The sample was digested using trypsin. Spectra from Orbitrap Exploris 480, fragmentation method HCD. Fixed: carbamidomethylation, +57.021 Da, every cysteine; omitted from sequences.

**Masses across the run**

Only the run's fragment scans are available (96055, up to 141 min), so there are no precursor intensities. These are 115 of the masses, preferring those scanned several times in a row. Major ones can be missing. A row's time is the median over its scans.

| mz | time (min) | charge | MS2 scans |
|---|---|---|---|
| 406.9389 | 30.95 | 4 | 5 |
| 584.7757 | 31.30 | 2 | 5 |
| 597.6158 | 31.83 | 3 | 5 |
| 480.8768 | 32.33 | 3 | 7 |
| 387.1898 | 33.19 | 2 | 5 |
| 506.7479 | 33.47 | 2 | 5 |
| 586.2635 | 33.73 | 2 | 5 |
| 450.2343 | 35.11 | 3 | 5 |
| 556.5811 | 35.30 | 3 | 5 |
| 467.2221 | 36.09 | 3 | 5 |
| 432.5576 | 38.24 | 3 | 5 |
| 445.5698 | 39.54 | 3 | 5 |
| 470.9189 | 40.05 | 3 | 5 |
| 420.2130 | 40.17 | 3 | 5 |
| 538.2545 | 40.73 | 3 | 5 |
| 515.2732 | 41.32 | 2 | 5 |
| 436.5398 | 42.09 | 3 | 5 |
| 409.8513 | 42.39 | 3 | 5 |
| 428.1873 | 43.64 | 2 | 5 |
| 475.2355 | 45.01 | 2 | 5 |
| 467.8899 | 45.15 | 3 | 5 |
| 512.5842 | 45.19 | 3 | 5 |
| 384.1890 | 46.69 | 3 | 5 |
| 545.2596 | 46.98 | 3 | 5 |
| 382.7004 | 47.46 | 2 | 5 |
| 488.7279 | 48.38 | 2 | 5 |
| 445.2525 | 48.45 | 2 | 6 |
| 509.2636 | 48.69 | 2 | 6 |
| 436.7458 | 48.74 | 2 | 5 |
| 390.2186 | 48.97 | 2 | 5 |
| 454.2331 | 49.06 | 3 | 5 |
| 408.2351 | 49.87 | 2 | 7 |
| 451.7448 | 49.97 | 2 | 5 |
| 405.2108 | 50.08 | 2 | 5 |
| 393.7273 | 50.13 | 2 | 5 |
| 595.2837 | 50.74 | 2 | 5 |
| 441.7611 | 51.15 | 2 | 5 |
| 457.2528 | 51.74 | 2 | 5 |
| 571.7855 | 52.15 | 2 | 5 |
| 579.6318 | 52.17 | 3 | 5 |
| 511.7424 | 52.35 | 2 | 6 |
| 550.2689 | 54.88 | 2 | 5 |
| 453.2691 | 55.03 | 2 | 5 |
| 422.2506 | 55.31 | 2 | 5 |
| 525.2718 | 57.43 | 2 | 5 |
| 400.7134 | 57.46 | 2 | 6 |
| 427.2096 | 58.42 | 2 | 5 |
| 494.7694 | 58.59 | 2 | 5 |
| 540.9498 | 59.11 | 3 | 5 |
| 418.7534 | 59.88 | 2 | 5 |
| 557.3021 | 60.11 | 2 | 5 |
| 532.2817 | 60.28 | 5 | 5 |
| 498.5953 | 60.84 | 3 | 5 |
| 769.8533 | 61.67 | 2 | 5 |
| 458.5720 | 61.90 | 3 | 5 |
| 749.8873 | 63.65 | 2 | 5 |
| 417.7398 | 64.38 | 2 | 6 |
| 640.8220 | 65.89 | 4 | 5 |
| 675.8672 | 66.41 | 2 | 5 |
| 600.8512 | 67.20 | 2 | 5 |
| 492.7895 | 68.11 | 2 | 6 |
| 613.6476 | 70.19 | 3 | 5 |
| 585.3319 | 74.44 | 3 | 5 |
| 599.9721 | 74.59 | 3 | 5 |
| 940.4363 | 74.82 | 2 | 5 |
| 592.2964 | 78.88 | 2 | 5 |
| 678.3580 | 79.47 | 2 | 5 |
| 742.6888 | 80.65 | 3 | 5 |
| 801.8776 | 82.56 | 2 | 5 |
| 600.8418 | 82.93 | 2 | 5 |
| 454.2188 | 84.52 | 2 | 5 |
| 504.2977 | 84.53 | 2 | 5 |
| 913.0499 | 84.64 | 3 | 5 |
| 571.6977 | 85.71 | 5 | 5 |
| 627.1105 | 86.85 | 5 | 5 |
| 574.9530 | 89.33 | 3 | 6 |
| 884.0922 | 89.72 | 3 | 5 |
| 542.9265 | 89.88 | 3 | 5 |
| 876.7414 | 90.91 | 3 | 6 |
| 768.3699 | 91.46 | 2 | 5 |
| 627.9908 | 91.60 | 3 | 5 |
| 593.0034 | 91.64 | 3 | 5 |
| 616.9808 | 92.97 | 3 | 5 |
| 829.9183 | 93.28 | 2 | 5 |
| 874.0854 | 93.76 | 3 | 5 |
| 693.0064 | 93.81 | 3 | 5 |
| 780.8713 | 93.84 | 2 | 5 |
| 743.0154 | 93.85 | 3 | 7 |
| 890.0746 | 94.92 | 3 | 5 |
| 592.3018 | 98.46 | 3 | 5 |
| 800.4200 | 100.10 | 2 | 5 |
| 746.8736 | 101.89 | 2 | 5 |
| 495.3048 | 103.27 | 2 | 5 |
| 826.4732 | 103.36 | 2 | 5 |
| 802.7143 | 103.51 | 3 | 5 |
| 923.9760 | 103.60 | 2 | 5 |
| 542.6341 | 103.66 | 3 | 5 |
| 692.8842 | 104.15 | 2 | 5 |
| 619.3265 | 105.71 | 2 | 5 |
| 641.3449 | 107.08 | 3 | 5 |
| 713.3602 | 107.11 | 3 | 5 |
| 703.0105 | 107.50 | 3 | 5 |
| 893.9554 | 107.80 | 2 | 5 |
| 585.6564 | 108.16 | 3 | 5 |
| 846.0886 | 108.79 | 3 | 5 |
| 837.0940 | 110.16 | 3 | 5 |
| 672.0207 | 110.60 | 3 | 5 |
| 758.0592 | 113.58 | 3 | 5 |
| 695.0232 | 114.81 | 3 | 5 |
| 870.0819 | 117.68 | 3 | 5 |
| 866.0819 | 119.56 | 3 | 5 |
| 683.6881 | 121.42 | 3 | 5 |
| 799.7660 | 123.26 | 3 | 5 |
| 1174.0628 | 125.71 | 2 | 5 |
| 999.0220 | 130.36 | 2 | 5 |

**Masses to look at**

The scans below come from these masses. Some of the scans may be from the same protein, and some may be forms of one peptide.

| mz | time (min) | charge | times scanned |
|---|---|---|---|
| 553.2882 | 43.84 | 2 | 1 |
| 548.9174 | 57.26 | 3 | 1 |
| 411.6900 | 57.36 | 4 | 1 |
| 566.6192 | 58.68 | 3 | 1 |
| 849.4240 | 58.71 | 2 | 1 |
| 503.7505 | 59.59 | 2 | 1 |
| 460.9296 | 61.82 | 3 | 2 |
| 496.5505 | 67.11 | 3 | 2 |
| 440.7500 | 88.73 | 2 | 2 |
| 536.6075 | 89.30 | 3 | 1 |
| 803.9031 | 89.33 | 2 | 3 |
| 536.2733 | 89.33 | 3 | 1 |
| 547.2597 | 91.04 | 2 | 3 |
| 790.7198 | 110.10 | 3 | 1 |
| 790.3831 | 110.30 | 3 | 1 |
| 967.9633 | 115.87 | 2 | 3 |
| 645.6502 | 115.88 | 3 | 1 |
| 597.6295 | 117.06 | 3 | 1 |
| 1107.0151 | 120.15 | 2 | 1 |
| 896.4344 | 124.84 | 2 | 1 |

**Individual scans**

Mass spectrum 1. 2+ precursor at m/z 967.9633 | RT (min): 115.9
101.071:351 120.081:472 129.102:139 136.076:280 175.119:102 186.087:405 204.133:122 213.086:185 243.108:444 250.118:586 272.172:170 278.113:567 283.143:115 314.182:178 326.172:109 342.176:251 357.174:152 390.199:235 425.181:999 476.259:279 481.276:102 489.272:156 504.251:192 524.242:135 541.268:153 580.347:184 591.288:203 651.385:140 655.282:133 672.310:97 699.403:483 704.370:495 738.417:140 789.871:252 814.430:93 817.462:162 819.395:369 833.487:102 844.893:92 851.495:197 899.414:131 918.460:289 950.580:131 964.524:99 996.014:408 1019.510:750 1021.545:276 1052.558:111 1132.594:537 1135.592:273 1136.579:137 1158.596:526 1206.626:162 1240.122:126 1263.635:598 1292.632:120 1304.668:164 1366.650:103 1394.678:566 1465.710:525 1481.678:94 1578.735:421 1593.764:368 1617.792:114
Assignment: NAGVQAMMLTVDSITGGNR [90%]
From: Lactate dehydrogenase (lldD3, Q1MM67, Rhizobium johnstonii)
What each peak is: 175.119: y1 +R, 504.251: y5, 704.370: y7 +SI, 819.395: y8 +D, 918.460: y9 +V, 1019.510: y10 +T, 1132.594: y11 +L, 1263.635: y12 +M, 1394.678: y13 +M, 1465.710: y14 +A, 1593.764: y15 +Q, 186.087: b2 +NA, 243.108: b3 +G, 342.176: b4 +V, 541.268: b6 +QA, 672.310: b7 +M, 524.242: b6-NH3, 655.282: b7-NH3, 899.414: b9-NH3, 314.182: a4, 101.071: imm. Q
Likely co-fragmented peptide: IDQPDCANGFILDGFPR (2+, m/z 967.96): 272.172: y2, 357.174: b3, 476.259: y4, 591.288: y5, 964.524: y8, 1021.545: y9, 1135.592: y10, 1206.626: y11, 1366.650: y12, 1481.678: y13, 1578.735: y14

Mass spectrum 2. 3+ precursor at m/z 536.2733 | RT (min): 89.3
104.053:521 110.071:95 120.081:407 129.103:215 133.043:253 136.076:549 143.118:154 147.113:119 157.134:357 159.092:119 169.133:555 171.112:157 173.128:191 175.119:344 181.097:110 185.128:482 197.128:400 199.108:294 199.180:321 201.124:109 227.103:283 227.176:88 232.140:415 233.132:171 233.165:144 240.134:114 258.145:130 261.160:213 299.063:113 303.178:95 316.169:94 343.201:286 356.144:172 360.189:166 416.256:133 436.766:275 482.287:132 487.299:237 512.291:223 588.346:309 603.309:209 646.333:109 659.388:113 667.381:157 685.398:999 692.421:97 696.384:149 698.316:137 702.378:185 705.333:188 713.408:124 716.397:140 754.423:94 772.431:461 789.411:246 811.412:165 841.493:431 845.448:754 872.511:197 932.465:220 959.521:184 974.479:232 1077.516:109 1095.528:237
Assignment: LAMPVYCSPTALQR [99%]
From: Lactate dehydrogenase (lldD3, Q1MM67, Rhizobium johnstonii)
What each peak is: 175.119: y1 +R, 303.178: y2 +Q, 416.256: y3 +L, 487.299: y4 +A, 588.346: y5 +T, 685.398: y6 +P, 343.201: y6++, 772.431: y7 +S, 932.465: y8 +C, 1095.528: y9 +Y, 646.333: y11++ +PV, 185.128: b2 +LA, 316.169: b3 +M, 512.291: b5 +PV, 667.381: y6-H2O, 754.423: y7-H2O, 1077.516: y9-H2O, 157.134: a2, 360.189: internal-PVY, 104.053: imm. M, 133.043: imm. C(cam), 136.076: imm. Y

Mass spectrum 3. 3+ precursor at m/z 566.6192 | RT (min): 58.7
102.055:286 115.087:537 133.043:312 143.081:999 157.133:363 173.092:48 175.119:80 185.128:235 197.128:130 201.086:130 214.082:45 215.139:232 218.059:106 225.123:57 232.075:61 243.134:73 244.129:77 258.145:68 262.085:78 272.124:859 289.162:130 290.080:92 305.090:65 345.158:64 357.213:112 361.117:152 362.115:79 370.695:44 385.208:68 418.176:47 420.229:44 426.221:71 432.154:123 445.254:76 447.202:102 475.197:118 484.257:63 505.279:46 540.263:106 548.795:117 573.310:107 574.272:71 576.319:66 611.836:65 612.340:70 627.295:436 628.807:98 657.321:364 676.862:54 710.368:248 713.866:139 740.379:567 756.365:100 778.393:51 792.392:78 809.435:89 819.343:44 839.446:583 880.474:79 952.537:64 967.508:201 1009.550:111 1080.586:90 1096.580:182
Assignment: AAEIGCSGIVLSNHGGR [99%]
From: Lactate dehydrogenase (lldD3, Q1MM67, Rhizobium johnstonii)
What each peak is: 175.119: y1 +R, 289.162: y3 +GG, 426.221: y4 +H, 540.263: y5 +N, 627.295: y6 +S, 740.379: y7 +L, 370.695: y7++, 839.446: y8 +V, 420.229: y8++, 952.537: y9 +I, 1009.550: y10 +G, 505.279: y10++, 1096.580: y11 +S, 548.795: y11++, 628.807: y12++ +C, 657.321: y13++ +G, 713.866: y14++ +I, 778.393: y15++ +E, 143.081: b2 +AA, 272.124: b3 +E, 385.208: b4 +I, 115.087: a2, 244.129: a3, 357.213: a4, 173.092: internal-AE-CO, 201.086: internal-AE, 215.139: internal-EI-CO, 218.059: internal-GC, 225.123: internal-EI-H2O, 243.134: internal-EI, 258.145: internal-SGI, 305.090: internal-GCS, 362.115: internal-GCSG, 418.176: internal-IGCS, 102.055: imm. E, 133.043: imm. C(cam)
Likely co-fragmented peptide: IACEAALSAVHQAQAR (3+, m/z 565.96): 185.128: b2, 345.158: b3, 445.254: y4, 573.310: y5, 710.368: y6, 809.435: y7, 880.474: y8, 967.508: y9, 1080.586: y10

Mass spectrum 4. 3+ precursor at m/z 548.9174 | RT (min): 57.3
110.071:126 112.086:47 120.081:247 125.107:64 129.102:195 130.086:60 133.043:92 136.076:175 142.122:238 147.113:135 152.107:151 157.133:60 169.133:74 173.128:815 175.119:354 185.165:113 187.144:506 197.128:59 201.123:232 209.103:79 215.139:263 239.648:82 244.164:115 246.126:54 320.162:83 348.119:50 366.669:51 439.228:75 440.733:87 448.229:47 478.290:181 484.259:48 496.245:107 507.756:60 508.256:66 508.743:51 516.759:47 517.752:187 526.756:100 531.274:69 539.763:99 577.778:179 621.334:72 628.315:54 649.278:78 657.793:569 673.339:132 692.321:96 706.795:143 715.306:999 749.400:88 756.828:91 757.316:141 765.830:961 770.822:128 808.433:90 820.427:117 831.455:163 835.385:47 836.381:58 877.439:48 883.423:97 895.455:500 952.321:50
Assignment: LTDCYNFHDFRR isolated at M+1 [99%]
From: Lactate dehydrogenase (lldD3, Q1MM67, Rhizobium johnstonii)
What each peak is: 175.119: y1 +R, 478.290: y3 +FR, 239.648: y3++, 877.439: y6 +FHD, 439.228: y6++, 496.245: y7++ +N, 577.778: y8++ +Y, 657.793: y9++ +C, 715.306: y10++ +D, 765.830: y11++ +T, 215.139: b2 +LT, 649.278: y9-NH3++, 706.795: y10-NH3++, 756.828: y11-H2O++, 757.316: y11-NH3++, 197.128: b2-H2O, 187.144: a2, 110.071: imm. H, 112.086: imm. R-NH3, 120.081: imm. F, 133.043: imm. C(cam), 136.076: imm. Y

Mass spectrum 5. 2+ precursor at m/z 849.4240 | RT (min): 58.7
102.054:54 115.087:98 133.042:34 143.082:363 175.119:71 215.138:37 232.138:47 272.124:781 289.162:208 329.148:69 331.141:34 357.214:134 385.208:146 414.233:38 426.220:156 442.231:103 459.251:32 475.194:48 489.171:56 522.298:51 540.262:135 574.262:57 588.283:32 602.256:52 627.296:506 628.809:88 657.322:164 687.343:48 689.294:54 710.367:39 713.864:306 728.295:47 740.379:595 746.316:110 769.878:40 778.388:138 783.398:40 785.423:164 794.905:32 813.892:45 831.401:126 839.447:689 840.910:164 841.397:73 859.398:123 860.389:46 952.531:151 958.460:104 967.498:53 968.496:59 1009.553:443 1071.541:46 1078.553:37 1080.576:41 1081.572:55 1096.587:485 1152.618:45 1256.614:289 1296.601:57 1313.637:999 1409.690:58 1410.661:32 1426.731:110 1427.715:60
Same neutral mass as scan 3, in a different charge state and at about the same time. Shared peaks include that scan's y8, y9, y10, y11, y12++, y13++, y14++ and y15++.
Assignment: AAEIGCSGIVLSNHGGR [99%]
From: Lactate dehydrogenase (lldD3, Q1MM67, Rhizobium johnstonii)
What each peak is: 175.119: y1 +R, 232.138: y2 +G, 289.162: y3 +G, 426.220: y4 +H, 540.262: y5 +N, 627.296: y6 +S, 740.379: y7 +L, 839.447: y8 +V, 952.531: y9 +I, 1009.553: y10 +G, 1096.587: y11 +S, 1256.614: y12 +C, 628.809: y12++, 1313.637: y13 +G, 657.322: y13++, 1426.731: y14 +I, 713.864: y14++, 778.388: y15++ +E, 143.082: b2 +AA, 272.124: b3 +E, 385.208: b4 +I, 442.231: b5 +G, 602.256: b6 +C, 689.294: b7 +S, 746.316: b8 +G, 859.398: b9 +I, 958.460: b10 +V, 1071.541: b11 +L, 1409.690: b14 +SNH, 1296.601: y13-NH3, 769.878: y15-NH3++, 728.295: b8-H2O, 115.087: a2, 357.214: a4, 414.233: a5, 574.262: a6, 831.401: a9, 840.910: prec-NH3++, 331.141: internal-IGC, 102.054: imm. E, 133.042: imm. C(cam)

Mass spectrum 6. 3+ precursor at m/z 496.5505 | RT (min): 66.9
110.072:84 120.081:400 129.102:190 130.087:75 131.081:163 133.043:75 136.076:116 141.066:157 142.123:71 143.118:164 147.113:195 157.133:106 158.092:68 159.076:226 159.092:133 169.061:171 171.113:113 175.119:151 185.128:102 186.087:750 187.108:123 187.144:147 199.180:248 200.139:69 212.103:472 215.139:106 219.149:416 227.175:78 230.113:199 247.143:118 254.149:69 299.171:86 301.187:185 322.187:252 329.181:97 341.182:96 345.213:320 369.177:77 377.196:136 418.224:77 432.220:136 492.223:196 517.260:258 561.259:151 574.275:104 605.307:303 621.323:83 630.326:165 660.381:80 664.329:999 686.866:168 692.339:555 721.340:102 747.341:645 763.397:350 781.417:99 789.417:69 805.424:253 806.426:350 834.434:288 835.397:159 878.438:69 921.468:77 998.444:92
Assignment: LTDCYNFHDFR [90%]
From: Lactate dehydrogenase (lldD3, Q1MM67, Rhizobium johnstonii)
What each peak is: 175.119: y1 +R, 322.187: y2 +F, 574.275: y4 +HD, 721.340: y5 +F, 998.444: y7 +YN, 215.139: b2 +LT, 158.092: y1-NH3, 187.144: a2, 110.072: imm. H, 120.081: imm. F, 133.043: imm. C(cam), 136.076: imm. Y
Likely co-fragmented peptide: ANLSLDAMR (2+, m/z 495.75): 186.087: b2, 299.171: b3, 377.196: y3, 492.223: y4, 605.307: y5, 692.339: y6, 805.424: y7

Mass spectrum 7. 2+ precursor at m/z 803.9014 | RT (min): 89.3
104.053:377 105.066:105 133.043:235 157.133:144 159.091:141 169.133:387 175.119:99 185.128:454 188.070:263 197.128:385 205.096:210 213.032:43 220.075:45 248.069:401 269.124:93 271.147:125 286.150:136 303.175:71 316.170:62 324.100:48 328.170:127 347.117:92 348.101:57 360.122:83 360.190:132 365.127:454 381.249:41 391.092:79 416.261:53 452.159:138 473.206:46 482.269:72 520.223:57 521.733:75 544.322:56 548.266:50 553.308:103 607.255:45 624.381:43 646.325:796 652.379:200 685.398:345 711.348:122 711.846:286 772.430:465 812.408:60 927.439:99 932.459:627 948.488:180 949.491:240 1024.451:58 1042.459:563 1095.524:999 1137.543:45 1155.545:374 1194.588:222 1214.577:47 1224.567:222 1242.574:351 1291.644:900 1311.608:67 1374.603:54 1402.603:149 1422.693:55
The same neutral mass as scan 2, in a different charge state and at about the same time. Shared peaks include that scan's y1, y2, y3, y6, y7, y8, y9 and y11++.
Assignment: LAMPVYCSPTALQR [90%]
From: Lactate dehydrogenase (lldD3, Q1MM67, Rhizobium johnstonii)
What each peak is: 175.119: y1 +R, 303.175: y2 +Q, 416.261: y3 +L, 685.398: y6 +PTA, 772.430: y7 +S, 932.459: y8 +C, 1095.524: y9 +Y, 548.266: y9++, 1194.588: y10 +V, 1291.644: y11 +P, 646.325: y11++, 1422.693: y12 +M, 711.846: y12++, 185.128: b2 +LA, 316.170: b3 +M, 286.150: y2-NH3, 157.133: a2, 169.133: internal-PV-CO, 197.128: internal-PV, 220.075: internal-CS-CO, 248.069: internal-CS, 324.100: internal-YC, 328.170: internal-MPV, 360.190: internal-PVY, 520.223: internal-PVYC, 607.255: internal-PVYCS, 104.053: imm. M, 133.043: imm. C(cam)

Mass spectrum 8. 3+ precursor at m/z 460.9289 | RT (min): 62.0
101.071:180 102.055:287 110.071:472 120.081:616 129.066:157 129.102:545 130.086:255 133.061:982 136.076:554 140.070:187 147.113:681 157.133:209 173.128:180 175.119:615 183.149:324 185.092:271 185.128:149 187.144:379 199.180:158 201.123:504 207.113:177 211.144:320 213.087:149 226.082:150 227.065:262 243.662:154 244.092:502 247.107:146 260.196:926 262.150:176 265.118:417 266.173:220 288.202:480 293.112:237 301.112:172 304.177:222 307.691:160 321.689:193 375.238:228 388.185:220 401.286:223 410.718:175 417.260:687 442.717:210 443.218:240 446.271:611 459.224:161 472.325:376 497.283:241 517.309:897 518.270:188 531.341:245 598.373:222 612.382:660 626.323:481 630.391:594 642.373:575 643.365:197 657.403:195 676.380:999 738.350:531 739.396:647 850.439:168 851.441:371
Assignment: FRLPQLENHVK [99%]
From: Lactate dehydrogenase (lldD3, Q1MM67, Rhizobium johnstonii)
What each peak is: 147.113: y1 +K, 497.283: y4 +NHV, 626.323: y5 +E, 304.177: b2 +FR, 417.260: b3 +L, 642.373: b5 +PQ, 321.689: b5++, 129.102: y1-H2O, 130.086: y1-NH3, 850.439: y7-NH3, 101.071: imm. Q, 102.055: imm. E, 110.071: imm. H, 120.081: imm. F

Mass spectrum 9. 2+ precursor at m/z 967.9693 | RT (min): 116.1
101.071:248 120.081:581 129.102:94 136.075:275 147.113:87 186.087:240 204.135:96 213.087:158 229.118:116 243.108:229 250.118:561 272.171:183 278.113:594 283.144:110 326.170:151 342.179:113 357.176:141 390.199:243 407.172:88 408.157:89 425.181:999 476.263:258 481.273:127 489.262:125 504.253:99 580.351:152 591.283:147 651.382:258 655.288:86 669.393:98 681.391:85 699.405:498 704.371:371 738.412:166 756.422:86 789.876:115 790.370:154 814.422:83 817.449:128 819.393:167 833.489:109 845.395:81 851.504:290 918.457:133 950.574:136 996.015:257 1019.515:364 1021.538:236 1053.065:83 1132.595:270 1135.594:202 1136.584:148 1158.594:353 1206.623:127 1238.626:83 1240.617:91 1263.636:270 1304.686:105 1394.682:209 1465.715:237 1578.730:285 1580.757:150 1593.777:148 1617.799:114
The same precursor as scan 1 and at about the same time. Recurring here: that scan's y8, y9, y10, y11, y12, y13, y14 and y15.
Assignment: NAGVQAMMLTVDSITGGNR [98%]
From: Lactate dehydrogenase (lldD3, Q1MM67, Rhizobium johnstonii)
What each peak is: 504.253: y5, 704.371: y7 +SI, 819.393: y8 +D, 918.457: y9 +V, 1019.515: y10 +T, 1132.595: y11 +L, 1263.636: y12 +M, 1394.682: y13 +M, 1465.715: y14 +A, 1593.777: y15 +Q, 186.087: b2 +NA, 243.108: b3 +G, 342.179: b4 +V, 655.288: b7-NH3, 101.071: imm. Q

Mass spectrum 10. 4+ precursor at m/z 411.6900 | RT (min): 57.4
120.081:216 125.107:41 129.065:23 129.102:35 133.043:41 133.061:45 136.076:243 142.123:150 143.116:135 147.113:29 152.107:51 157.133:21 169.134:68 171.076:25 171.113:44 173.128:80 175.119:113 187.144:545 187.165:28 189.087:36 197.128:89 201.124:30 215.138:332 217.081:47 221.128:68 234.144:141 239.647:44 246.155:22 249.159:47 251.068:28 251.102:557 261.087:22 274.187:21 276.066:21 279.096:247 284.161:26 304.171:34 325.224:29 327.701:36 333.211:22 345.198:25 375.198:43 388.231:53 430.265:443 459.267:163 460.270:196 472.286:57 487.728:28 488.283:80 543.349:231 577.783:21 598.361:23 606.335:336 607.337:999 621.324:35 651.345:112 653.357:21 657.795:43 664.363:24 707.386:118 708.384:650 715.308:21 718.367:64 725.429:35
Assignment: LTDCYNFHDFRR [90%]
From: Lactate dehydrogenase (lldD3, Q1MM67, Rhizobium johnstonii)
What each peak is: 175.119: y1 +R, 239.647: y3++ +FR, 577.783: y8++, 657.795: y9++ +C, 715.308: y10++ +D, 215.138: b2 +LT, 487.728: y7-NH3++, 197.128: b2-H2O, 187.144: a2, 120.081: imm. F, 133.043: imm. C(cam), 136.076: imm. Y

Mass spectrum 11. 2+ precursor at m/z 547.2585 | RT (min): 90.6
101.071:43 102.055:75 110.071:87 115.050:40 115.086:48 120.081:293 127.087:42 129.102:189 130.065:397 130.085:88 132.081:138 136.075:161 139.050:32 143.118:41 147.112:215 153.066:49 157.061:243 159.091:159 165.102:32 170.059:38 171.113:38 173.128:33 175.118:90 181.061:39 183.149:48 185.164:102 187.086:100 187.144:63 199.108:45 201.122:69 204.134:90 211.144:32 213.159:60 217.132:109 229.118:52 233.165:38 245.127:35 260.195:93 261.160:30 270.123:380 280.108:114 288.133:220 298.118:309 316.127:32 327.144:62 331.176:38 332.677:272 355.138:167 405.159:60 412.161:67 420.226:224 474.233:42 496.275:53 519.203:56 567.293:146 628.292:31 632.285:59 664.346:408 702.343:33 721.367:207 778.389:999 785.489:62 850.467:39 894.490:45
Assignment: EWGGPFCLK [99%]
From: Lactate dehydrogenase (lldD3, Q1MM67, Rhizobium johnstonii)
What each peak is: 147.112: y1 +K, 260.195: y2 +L, 420.226: y3 +C, 567.293: y4 +F, 664.346: y5 +P, 332.677: y5++, 721.367: y6 +G, 778.389: y7 +G, 316.127: b2 +EW, 129.102: y1-H2O, 130.085: y1-NH3, 298.118: b2-H2O, 355.138: b3-H2O, 412.161: b4-H2O, 102.055: a1, 288.133: a2, 115.050: internal-GG, 217.132: internal-PF-CO, 245.127: internal-PF, 405.159: internal-PFC, 120.081: imm. F, 159.091: imm. W

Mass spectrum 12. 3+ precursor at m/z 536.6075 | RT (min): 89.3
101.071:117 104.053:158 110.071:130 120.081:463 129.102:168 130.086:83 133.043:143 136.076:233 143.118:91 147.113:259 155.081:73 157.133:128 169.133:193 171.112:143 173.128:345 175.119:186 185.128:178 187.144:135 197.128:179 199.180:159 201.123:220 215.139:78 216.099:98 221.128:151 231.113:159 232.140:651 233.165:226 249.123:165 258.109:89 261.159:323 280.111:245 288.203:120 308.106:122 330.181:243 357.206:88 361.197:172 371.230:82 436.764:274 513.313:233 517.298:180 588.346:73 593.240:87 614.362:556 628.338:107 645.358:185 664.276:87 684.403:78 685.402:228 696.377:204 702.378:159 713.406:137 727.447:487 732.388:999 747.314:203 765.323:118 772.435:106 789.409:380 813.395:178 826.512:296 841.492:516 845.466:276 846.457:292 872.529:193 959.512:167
Assignment: LAMPVYCSPTALQR isolated at M+1 [75%]
From: Lactate dehydrogenase (lldD3, Q1MM67, Rhizobium johnstonii), if the peptide is right
What each peak is: 175.119: y1 +R, 588.346: y5, 685.402: y6 +P, 772.435: y7 +S, 185.128: b2 +LA, 157.133: a2, 101.071: imm. Q, 104.053: imm. M, 133.043: imm. C(cam), 136.076: imm. Y

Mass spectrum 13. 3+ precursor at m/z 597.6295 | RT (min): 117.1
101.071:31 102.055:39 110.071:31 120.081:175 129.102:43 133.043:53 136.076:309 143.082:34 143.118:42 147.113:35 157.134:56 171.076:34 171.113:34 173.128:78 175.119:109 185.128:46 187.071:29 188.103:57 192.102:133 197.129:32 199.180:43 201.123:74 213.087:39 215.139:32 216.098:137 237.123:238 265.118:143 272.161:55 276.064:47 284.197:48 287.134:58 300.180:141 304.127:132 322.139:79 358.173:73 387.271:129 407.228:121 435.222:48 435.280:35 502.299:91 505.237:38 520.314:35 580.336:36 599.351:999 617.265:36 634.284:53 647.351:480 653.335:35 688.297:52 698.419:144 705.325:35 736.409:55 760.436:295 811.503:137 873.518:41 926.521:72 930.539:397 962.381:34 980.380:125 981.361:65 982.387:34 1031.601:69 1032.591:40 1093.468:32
Assignment: NTAAFEACDLVPDVLR [99%]
From: Lactate dehydrogenase (lldD3, Q1MM67, Rhizobium johnstonii)
What each peak is: 175.119: y1 +R, 387.271: y3 +VL, 502.299: y4 +D, 599.351: y5 +P, 300.180: y5++, 698.419: y6 +V, 811.503: y7 +L, 926.521: y8 +D, 216.098: b2 +NT, 287.134: b3 +A, 358.173: b4 +A, 505.237: b5 +F, 634.284: b6 +E, 705.325: b7 +A, 980.380: b9 +CD, 1093.468: b10 +L, 617.265: b6-NH3, 688.297: b7-NH3, 188.103: a2, 143.082: internal-AA, 197.129: internal-VP, 213.087: internal-PD, 276.064: internal-CD, 102.055: imm. E, 120.081: imm. F, 133.043: imm. C(cam)
Likely co-fragmented peptide: YTGILPDLFR (2+, m/z 597.83): 265.118: b2, 322.139: b3, 435.222: b4, 647.351: y5, 760.436: y6, 873.518: y7, 930.539: y8

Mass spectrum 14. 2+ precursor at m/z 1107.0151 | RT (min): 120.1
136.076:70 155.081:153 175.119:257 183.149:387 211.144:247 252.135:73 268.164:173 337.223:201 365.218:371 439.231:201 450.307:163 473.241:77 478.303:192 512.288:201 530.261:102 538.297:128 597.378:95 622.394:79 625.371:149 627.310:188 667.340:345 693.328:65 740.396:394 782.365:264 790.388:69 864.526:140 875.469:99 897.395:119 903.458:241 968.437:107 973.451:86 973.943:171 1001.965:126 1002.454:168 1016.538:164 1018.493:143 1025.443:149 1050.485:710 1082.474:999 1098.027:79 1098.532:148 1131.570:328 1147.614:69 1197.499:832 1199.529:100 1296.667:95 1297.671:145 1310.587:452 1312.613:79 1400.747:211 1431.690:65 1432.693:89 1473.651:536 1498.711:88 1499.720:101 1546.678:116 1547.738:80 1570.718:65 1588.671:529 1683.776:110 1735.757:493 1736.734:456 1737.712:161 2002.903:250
Assignment: LPGPIFDYIDGGADDEVTYR [90%]
From: Lactate dehydrogenase (lldD3, Q1MM67, Rhizobium johnstonii)
What each peak is: 175.119: y1 +R, 439.231: y3 +TY, 538.297: y4 +V, 667.340: y5 +E, 782.365: y6 +D, 897.395: y7 +D, 968.437: y8 +A, 1025.443: y9 +G, 1082.474: y10 +G, 1197.499: y11 +D, 1310.587: y12 +I, 1473.651: y13 +Y, 1588.671: y14 +D, 1735.757: y15 +F, 973.451: y17++ +PI, 2002.903: y18 +G, 1001.965: y18++, 1050.485: y19++ +P, 211.144: b2 +LP, 268.164: b3 +G, 365.218: b4 +P, 478.303: b5 +I, 625.371: b6 +F, 740.396: b7 +D, 903.458: b8 +Y, 1016.538: b9 +I, 1131.570: b10 +D, 1431.690: b14, 183.149: a2, 337.223: a4, 450.307: a5, 597.378: a6, 875.469: a8, 1098.027: prec-H2O++, 155.081: internal-PG, 252.135: internal-PGP, 473.241: internal-PIFD, 512.288: internal-PGPIF, 627.310: internal-PGPIFD, 136.076: imm. Y, 1098.532: prec-H2O++ iso1, 1432.693: b14 iso1

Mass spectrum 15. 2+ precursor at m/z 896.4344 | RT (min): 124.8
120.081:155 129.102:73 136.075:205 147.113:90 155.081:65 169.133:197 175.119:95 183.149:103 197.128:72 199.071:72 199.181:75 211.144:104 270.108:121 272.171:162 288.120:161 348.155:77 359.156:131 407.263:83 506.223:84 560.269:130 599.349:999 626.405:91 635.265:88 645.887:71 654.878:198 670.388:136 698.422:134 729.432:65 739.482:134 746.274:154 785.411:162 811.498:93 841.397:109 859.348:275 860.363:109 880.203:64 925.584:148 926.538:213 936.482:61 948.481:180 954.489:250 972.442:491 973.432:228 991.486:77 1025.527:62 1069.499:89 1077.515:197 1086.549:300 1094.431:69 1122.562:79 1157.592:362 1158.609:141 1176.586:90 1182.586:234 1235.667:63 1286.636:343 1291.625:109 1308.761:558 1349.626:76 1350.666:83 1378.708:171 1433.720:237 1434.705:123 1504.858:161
Against scan 13, this peptide measures about 0.99 Da heavier. Shared peaks include scan 13's y1, y5, y6, y7 and y8. Moved by the same mass: scan 13's b3 to 288.120, b4 to 359.156, b5 to 506.223, b6 to 635.265, b10 to 1094.431.
Assignment: N[Deamidated]TAAFEACDLVPDVLR [98%]
From: Lactate dehydrogenase (lldD3, Q1MM67, Rhizobium johnstonii)
What each peak is: 175.119: y1 +R, 599.349: y5, 698.422: y6 +V, 811.498: y7 +L, 926.538: y8 +D, 1086.549: y9 +C, 1157.592: y10 +A, 1286.636: y11 +E, 1433.720: y12 +F, 288.120: b3 +N[Deamidated]TA, 359.156: b4 +A, 506.223: b5 +F, 635.265: b6 +E, 1094.431: b10, 199.071: b2-H2O, 270.108: b3-H2O, 348.155: internal-AFE, 120.081: imm. F

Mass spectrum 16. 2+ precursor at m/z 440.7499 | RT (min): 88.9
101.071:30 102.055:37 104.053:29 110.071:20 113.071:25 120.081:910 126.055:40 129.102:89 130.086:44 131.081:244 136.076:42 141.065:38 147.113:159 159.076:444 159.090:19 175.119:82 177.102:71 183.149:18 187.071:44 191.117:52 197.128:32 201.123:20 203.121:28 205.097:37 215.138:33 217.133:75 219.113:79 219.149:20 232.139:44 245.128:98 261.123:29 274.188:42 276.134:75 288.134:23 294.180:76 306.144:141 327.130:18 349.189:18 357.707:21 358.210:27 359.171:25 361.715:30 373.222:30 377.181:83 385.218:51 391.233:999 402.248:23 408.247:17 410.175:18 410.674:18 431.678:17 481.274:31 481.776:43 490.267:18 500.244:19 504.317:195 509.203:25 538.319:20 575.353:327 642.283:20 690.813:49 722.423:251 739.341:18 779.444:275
Assignment: TGFAIPFK [99%]
From: Lactate dehydrogenase (lldD3, Q1MM67, Rhizobium johnstonii)
What each peak is: 147.113: y1 +K, 294.180: y2 +F, 391.233: y3 +P, 504.317: y4 +I, 575.353: y5 +A, 722.423: y6 +F, 361.715: y6++, 779.444: y7 +G, 159.076: b2 +TG, 306.144: b3 +F, 377.181: b4 +A, 490.267: b5 +I, 129.102: y1-H2O, 130.086: y1-NH3, 373.222: y3-H2O, 141.065: b2-H2O, 288.134: b3-H2O, 359.171: b4-H2O, 131.081: a2, 349.189: a4, 177.102: internal-GF-CO, 191.117: internal-FA-CO, 205.097: internal-GF, 217.133: internal-PF-CO, 219.113: internal-FA, 245.128: internal-PF, 276.134: internal-GFA, 358.210: internal-IPF, 120.081: imm. F

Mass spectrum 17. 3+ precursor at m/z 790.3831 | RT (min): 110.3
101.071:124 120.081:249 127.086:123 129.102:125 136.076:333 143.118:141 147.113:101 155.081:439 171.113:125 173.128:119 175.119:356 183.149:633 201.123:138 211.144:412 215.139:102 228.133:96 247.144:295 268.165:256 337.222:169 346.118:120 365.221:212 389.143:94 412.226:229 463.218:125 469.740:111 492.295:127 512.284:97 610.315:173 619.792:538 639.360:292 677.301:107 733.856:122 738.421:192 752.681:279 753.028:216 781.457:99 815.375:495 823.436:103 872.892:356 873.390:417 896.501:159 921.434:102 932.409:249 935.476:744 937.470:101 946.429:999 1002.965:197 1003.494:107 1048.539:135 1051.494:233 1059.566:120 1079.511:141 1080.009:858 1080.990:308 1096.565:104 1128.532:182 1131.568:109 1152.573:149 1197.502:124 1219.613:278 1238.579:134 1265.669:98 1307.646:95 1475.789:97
Relative to scan 14, the neutral mass is about 156.11 Da heavier. Shared peaks include scan 14's b2, b3, b4, b10 and y1. Shifted by that mass, divided by the ion's charge: scan 14's y5 to 823.436 (y6 here), y10 to 1238.579 (y11 here), y17++ to 1051.494 (y18++ here), y18++ to 1080.009 (y19++ here), y19++ to 1128.532 (y20++ here).
Assignment: LPGPIFDYIDGGADDEVTYRR [99%]
From: Lactate dehydrogenase (lldD3, Q1MM67, Rhizobium johnstonii)
What each peak is: 175.119: y1 +R, 823.436: y6, 412.226: y6++, 469.740: y7++ +D, 1238.579: y11, 619.792: y11++, 677.301: y12++ +D, 733.856: y13++ +I, 815.375: y14++ +Y, 872.892: y15++ +D, 946.429: y16++ +F, 1002.965: y17++ +I, 1051.494: y18++ +P, 1080.009: y19++ +G, 1128.532: y20++ +P, 211.144: b2 +LP, 268.165: b3 +G, 365.221: b4 +P, 1131.568: b10, 921.434: y7-NH3, 183.149: a2, 337.222: a4, 127.086: internal-PG-CO, 155.081: internal-PG, 173.128: internal-VT-CO, 201.123: internal-VT, 512.284: internal-PGPIF, 120.081: imm. F, 136.076: imm. Y, 873.390: y15++ iso1

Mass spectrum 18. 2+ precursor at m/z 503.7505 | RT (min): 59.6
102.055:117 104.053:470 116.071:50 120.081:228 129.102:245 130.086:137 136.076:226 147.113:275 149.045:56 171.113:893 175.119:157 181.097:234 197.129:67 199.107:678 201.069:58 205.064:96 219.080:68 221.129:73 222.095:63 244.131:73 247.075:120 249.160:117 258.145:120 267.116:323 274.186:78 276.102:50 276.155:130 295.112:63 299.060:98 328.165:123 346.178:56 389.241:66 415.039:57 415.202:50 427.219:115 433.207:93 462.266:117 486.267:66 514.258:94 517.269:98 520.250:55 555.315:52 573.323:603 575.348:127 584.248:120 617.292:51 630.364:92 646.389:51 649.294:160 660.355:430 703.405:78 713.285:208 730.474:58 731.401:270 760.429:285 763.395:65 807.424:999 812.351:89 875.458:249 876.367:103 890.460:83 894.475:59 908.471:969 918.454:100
Assignment: MDGGALSISR [99%]
From: Lactate dehydrogenase (lldD3, Q1MM67, Rhizobium johnstonii)
What each peak is: 175.119: y1 +R, 462.266: y4 +SIS, 575.348: y5 +L, 646.389: y6 +A, 703.405: y7 +G, 760.429: y8 +G, 875.458: y9 +D, 247.075: b2 +MD, 219.080: a2, 276.102: a3, 104.053: imm. M
Likely co-fragmented peptide: PTFSPSLEK (2+, m/z 503.27): 147.113: y1, 199.107: b2, 276.155: y2, 346.178: b3, 389.241: y3, 433.207: b4, 573.323: y5, 617.292: b6, 660.355: y6, 807.424: y7, 908.471: y8

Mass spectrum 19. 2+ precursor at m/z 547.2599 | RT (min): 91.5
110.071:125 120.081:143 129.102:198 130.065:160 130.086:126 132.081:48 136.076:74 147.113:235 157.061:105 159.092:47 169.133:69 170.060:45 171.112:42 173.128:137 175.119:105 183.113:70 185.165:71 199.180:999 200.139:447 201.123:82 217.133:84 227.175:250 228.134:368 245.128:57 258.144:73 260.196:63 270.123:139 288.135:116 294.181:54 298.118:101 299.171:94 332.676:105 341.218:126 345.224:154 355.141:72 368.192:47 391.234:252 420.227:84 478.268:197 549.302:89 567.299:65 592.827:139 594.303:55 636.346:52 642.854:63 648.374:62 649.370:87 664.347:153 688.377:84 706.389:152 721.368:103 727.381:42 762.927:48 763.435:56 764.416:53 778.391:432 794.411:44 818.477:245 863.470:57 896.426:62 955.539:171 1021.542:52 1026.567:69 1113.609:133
The same precursor as scan 11. Recurring here: scan 11's y1, y2, y3, y4, y5, y5++, y6 and y7.
Assignment: EWGGPFCLK [99%]
From: Lactate dehydrogenase (lldD3, Q1MM67, Rhizobium johnstonii)
What each peak is: 147.113: y1 +K, 260.196: y2 +L, 420.227: y3 +C, 567.299: y4 +F, 664.347: y5 +P, 332.676: y5++, 721.368: y6 +G, 778.391: y7 +G, 129.102: y1-H2O, 130.086: y1-NH3, 298.118: b2-H2O, 355.141: b3-H2O, 288.135: a2, 120.081: imm. F, 159.092: imm. W
Likely co-fragmented peptide: IINIASAHGLVASPFK (3+, m/z 546.65): 227.175: b2, 294.181: y2, 341.218: b3, 391.234: y3, 478.268: y4, 549.302: y5, 648.374: y6, 818.477: y8, 955.539: y9, 1026.567: y10, 1113.609: y11

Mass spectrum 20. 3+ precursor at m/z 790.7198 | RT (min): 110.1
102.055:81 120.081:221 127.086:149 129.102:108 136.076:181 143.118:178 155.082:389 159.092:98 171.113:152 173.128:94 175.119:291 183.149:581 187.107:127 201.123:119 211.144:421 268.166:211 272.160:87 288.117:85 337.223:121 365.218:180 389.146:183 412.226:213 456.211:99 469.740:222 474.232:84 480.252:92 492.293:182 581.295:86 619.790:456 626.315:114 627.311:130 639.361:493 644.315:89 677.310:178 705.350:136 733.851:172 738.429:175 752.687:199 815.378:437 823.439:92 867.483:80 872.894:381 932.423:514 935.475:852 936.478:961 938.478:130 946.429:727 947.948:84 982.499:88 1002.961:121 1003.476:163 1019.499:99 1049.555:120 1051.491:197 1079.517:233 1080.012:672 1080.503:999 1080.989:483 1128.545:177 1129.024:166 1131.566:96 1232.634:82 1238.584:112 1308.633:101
Assignment: LPGPIFDYIDGGADDEVTYRR isolated at M+1 [99%]
From: Lactate dehydrogenase (lldD3, Q1MM67, Rhizobium johnstonii)
What each peak is: 175.119: y1 +R, 823.439: y6, 412.226: y6++, 938.478: y7 +D, 469.740: y7++, 1238.584: y11, 619.790: y11++, 677.310: y12++ +D, 733.851: y13++ +I, 815.378: y14++ +Y, 872.894: y15++ +D, 946.429: y16++ +F, 1002.961: y17++ +I, 1051.491: y18++ +P, 1080.012: y19++ +G, 1128.545: y20++ +P, 752.687: y20+++, 211.144: b2 +LP, 268.166: b3 +G, 365.218: b4 +P, 1131.566: b10, 183.149: a2, 337.223: a4, 127.086: internal-PG-CO, 155.082: internal-PG, 173.128: internal-VT-CO, 201.123: internal-VT, 627.311: internal-PGPIFD, 102.055: imm. E, 120.081: imm. F, 136.076: imm. Y

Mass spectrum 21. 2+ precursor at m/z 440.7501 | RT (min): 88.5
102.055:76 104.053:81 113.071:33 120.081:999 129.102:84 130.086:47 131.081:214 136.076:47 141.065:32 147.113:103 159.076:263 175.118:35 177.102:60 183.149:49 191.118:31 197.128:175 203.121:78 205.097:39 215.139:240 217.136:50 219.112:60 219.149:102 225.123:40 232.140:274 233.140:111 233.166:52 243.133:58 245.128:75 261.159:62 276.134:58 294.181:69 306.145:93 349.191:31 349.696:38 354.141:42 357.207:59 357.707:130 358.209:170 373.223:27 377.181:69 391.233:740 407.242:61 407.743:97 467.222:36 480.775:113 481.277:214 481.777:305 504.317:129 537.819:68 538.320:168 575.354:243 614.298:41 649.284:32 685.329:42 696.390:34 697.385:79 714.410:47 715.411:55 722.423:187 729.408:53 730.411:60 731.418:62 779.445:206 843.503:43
Same precursor as scan 16 and at about the same time. Shared peaks include that scan's b4, y1, y2, y3, y4, y5, y6 and y7.
Assignment: TGFAIPFK [99%]
From: Lactate dehydrogenase (lldD3, Q1MM67, Rhizobium johnstonii)
What each peak is: 147.113: y1 +K, 294.181: y2 +F, 391.233: y3 +P, 504.317: y4 +I, 575.354: y5 +A, 722.423: y6 +F, 779.445: y7 +G, 159.076: b2 +TG, 306.145: b3 +F, 377.181: b4 +A, 129.102: y1-H2O, 130.086: y1-NH3, 373.223: y3-H2O, 141.065: b2-H2O, 131.081: a2, 177.102: internal-GF-CO, 191.118: internal-FA-CO, 205.097: internal-GF, 219.112: internal-FA, 245.128: internal-PF, 276.134: internal-GFA, 358.209: internal-IPF, 120.081: imm. F

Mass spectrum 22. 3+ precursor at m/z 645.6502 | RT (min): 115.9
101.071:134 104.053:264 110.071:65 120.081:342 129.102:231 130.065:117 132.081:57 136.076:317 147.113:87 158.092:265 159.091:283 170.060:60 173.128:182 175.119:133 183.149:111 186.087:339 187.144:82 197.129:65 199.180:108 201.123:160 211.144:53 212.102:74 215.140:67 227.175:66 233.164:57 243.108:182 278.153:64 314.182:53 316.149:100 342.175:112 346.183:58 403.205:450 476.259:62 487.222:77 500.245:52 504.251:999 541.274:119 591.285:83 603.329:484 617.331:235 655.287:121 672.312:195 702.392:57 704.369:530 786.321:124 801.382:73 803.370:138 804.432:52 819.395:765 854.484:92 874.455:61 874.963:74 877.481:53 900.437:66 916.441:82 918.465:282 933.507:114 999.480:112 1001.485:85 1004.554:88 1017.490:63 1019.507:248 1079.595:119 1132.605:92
The same neutral mass as scan 9, at another charge and at about the same time. Shared peaks include scan 9's b3, b4, y5, y7, y8, y9, y10 and y11.
Assignment: NAGVQAMMLTVDSITGGNR [99%]
From: Lactate dehydrogenase (lldD3, Q1MM67, Rhizobium johnstonii)
What each peak is: 175.119: y1 +R, 346.183: y3 +GN, 403.205: y4 +G, 504.251: y5 +T, 617.331: y6 +I, 704.369: y7 +S, 819.395: y8 +D, 918.465: y9 +V, 1019.507: y10 +T, 1132.605: y11 +L, 186.087: b2 +NA, 243.108: b3 +G, 342.175: b4 +V, 541.274: b6 +QA, 672.312: b7 +M, 916.441: b9 +ML, 1017.490: b10 +T, 487.222: y5-NH3, 801.382: y8-H2O, 655.287: b7-NH3, 786.321: b8-NH3, 999.480: b10-H2O, 158.092: a2, 314.182: a4, 173.128: internal-TV-CO, 187.144: internal-LT-CO, 197.129: internal-LT-H2O, 201.123: internal-TV, 215.140: internal-LT, 316.149: internal-TVD, 101.071: imm. Q, 104.053: imm. M

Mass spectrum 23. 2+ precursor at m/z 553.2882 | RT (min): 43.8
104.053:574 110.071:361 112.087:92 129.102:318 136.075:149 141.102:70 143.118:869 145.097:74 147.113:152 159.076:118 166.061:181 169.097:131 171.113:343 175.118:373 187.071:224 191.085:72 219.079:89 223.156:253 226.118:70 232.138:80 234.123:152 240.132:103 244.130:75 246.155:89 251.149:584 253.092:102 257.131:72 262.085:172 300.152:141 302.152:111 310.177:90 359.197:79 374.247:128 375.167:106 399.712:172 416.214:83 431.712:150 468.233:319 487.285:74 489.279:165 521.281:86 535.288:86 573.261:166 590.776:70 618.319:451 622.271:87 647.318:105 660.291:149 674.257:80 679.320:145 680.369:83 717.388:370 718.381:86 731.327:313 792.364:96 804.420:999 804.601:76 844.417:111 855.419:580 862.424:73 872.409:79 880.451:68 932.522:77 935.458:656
Assignment: GIMSVEDAKR [99%]
From: Lactate dehydrogenase (lldD3, Q1MM67, Rhizobium johnstonii)
What each peak is: 175.118: y1 +R, 374.247: y3 +AK, 489.279: y4 +D, 618.319: y5 +E, 717.388: y6 +V, 359.197: y6++, 804.420: y7 +S, 935.458: y8 +M, 468.233: y8++, 171.113: b2 +GI, 302.152: b3 +M, 143.118: a2, 159.076: internal-DA-CO, 187.071: internal-DA, 191.085: internal-MS-CO, 219.079: internal-MS, 104.053: imm. M, 112.087: imm. R-NH3

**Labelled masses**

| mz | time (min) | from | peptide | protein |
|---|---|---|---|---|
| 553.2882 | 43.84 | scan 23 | GIMSVEDAKR | lldD3 |
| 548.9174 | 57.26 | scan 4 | LTDCYNFHDFRR isolated at M+1 | lldD3 |
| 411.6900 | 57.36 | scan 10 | LTDCYNFHDFRR | lldD3 |
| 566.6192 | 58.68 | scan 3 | AAEIGCSGIVLSNHGGR | lldD3 |
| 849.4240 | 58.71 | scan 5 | AAEIGCSGIVLSNHGGR | lldD3 |
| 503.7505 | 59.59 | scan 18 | MDGGALSISR | lldD3 |
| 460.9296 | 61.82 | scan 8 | FRLPQLENHVK | lldD3 |
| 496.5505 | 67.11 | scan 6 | LTDCYNFHDFR | lldD3 |
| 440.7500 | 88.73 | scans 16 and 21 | TGFAIPFK | lldD3 |
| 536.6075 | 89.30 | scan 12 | LAMPVYCSPTALQR isolated at M+1 (uncertain) | lldD3, if the peptide is right |
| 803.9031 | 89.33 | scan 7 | LAMPVYCSPTALQR | lldD3 |
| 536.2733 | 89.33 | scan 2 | LAMPVYCSPTALQR | lldD3 |
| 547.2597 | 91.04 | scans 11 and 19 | EWGGPFCLK | lldD3 |
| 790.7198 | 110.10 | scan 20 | LPGPIFDYIDGGADDEVTYRR isolated at M+1 | lldD3 |
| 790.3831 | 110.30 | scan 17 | LPGPIFDYIDGGADDEVTYRR | lldD3 |
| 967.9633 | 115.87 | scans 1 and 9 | NAGVQAMMLTVDSITGGNR | lldD3 |
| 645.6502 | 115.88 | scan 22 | NAGVQAMMLTVDSITGGNR | lldD3 |
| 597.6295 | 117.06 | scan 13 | NTAAFEACDLVPDVLR | lldD3 |
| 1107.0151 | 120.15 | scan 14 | LPGPIFDYIDGGADDEVTYR | lldD3 |
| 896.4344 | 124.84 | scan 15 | N[Deamidated]TAAFEACDLVPDVLR | lldD3 |

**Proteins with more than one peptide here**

- Scans 1, 2, 3, 4, 5, 6, 7, 8, 9, 10, 11, 13, 14, 15, 16, 17, 18, 19, 20, 21, 22 and 23: 13 peptides of Lactate dehydrogenase (lldD3, Q1MM67, Rhizobium johnstonii). These scans cover residues 3-14, 20-56, 72-85, 149-167, 173-180, 205-225 and 246-281 of its 382 residues. Scan 12 may belong here too.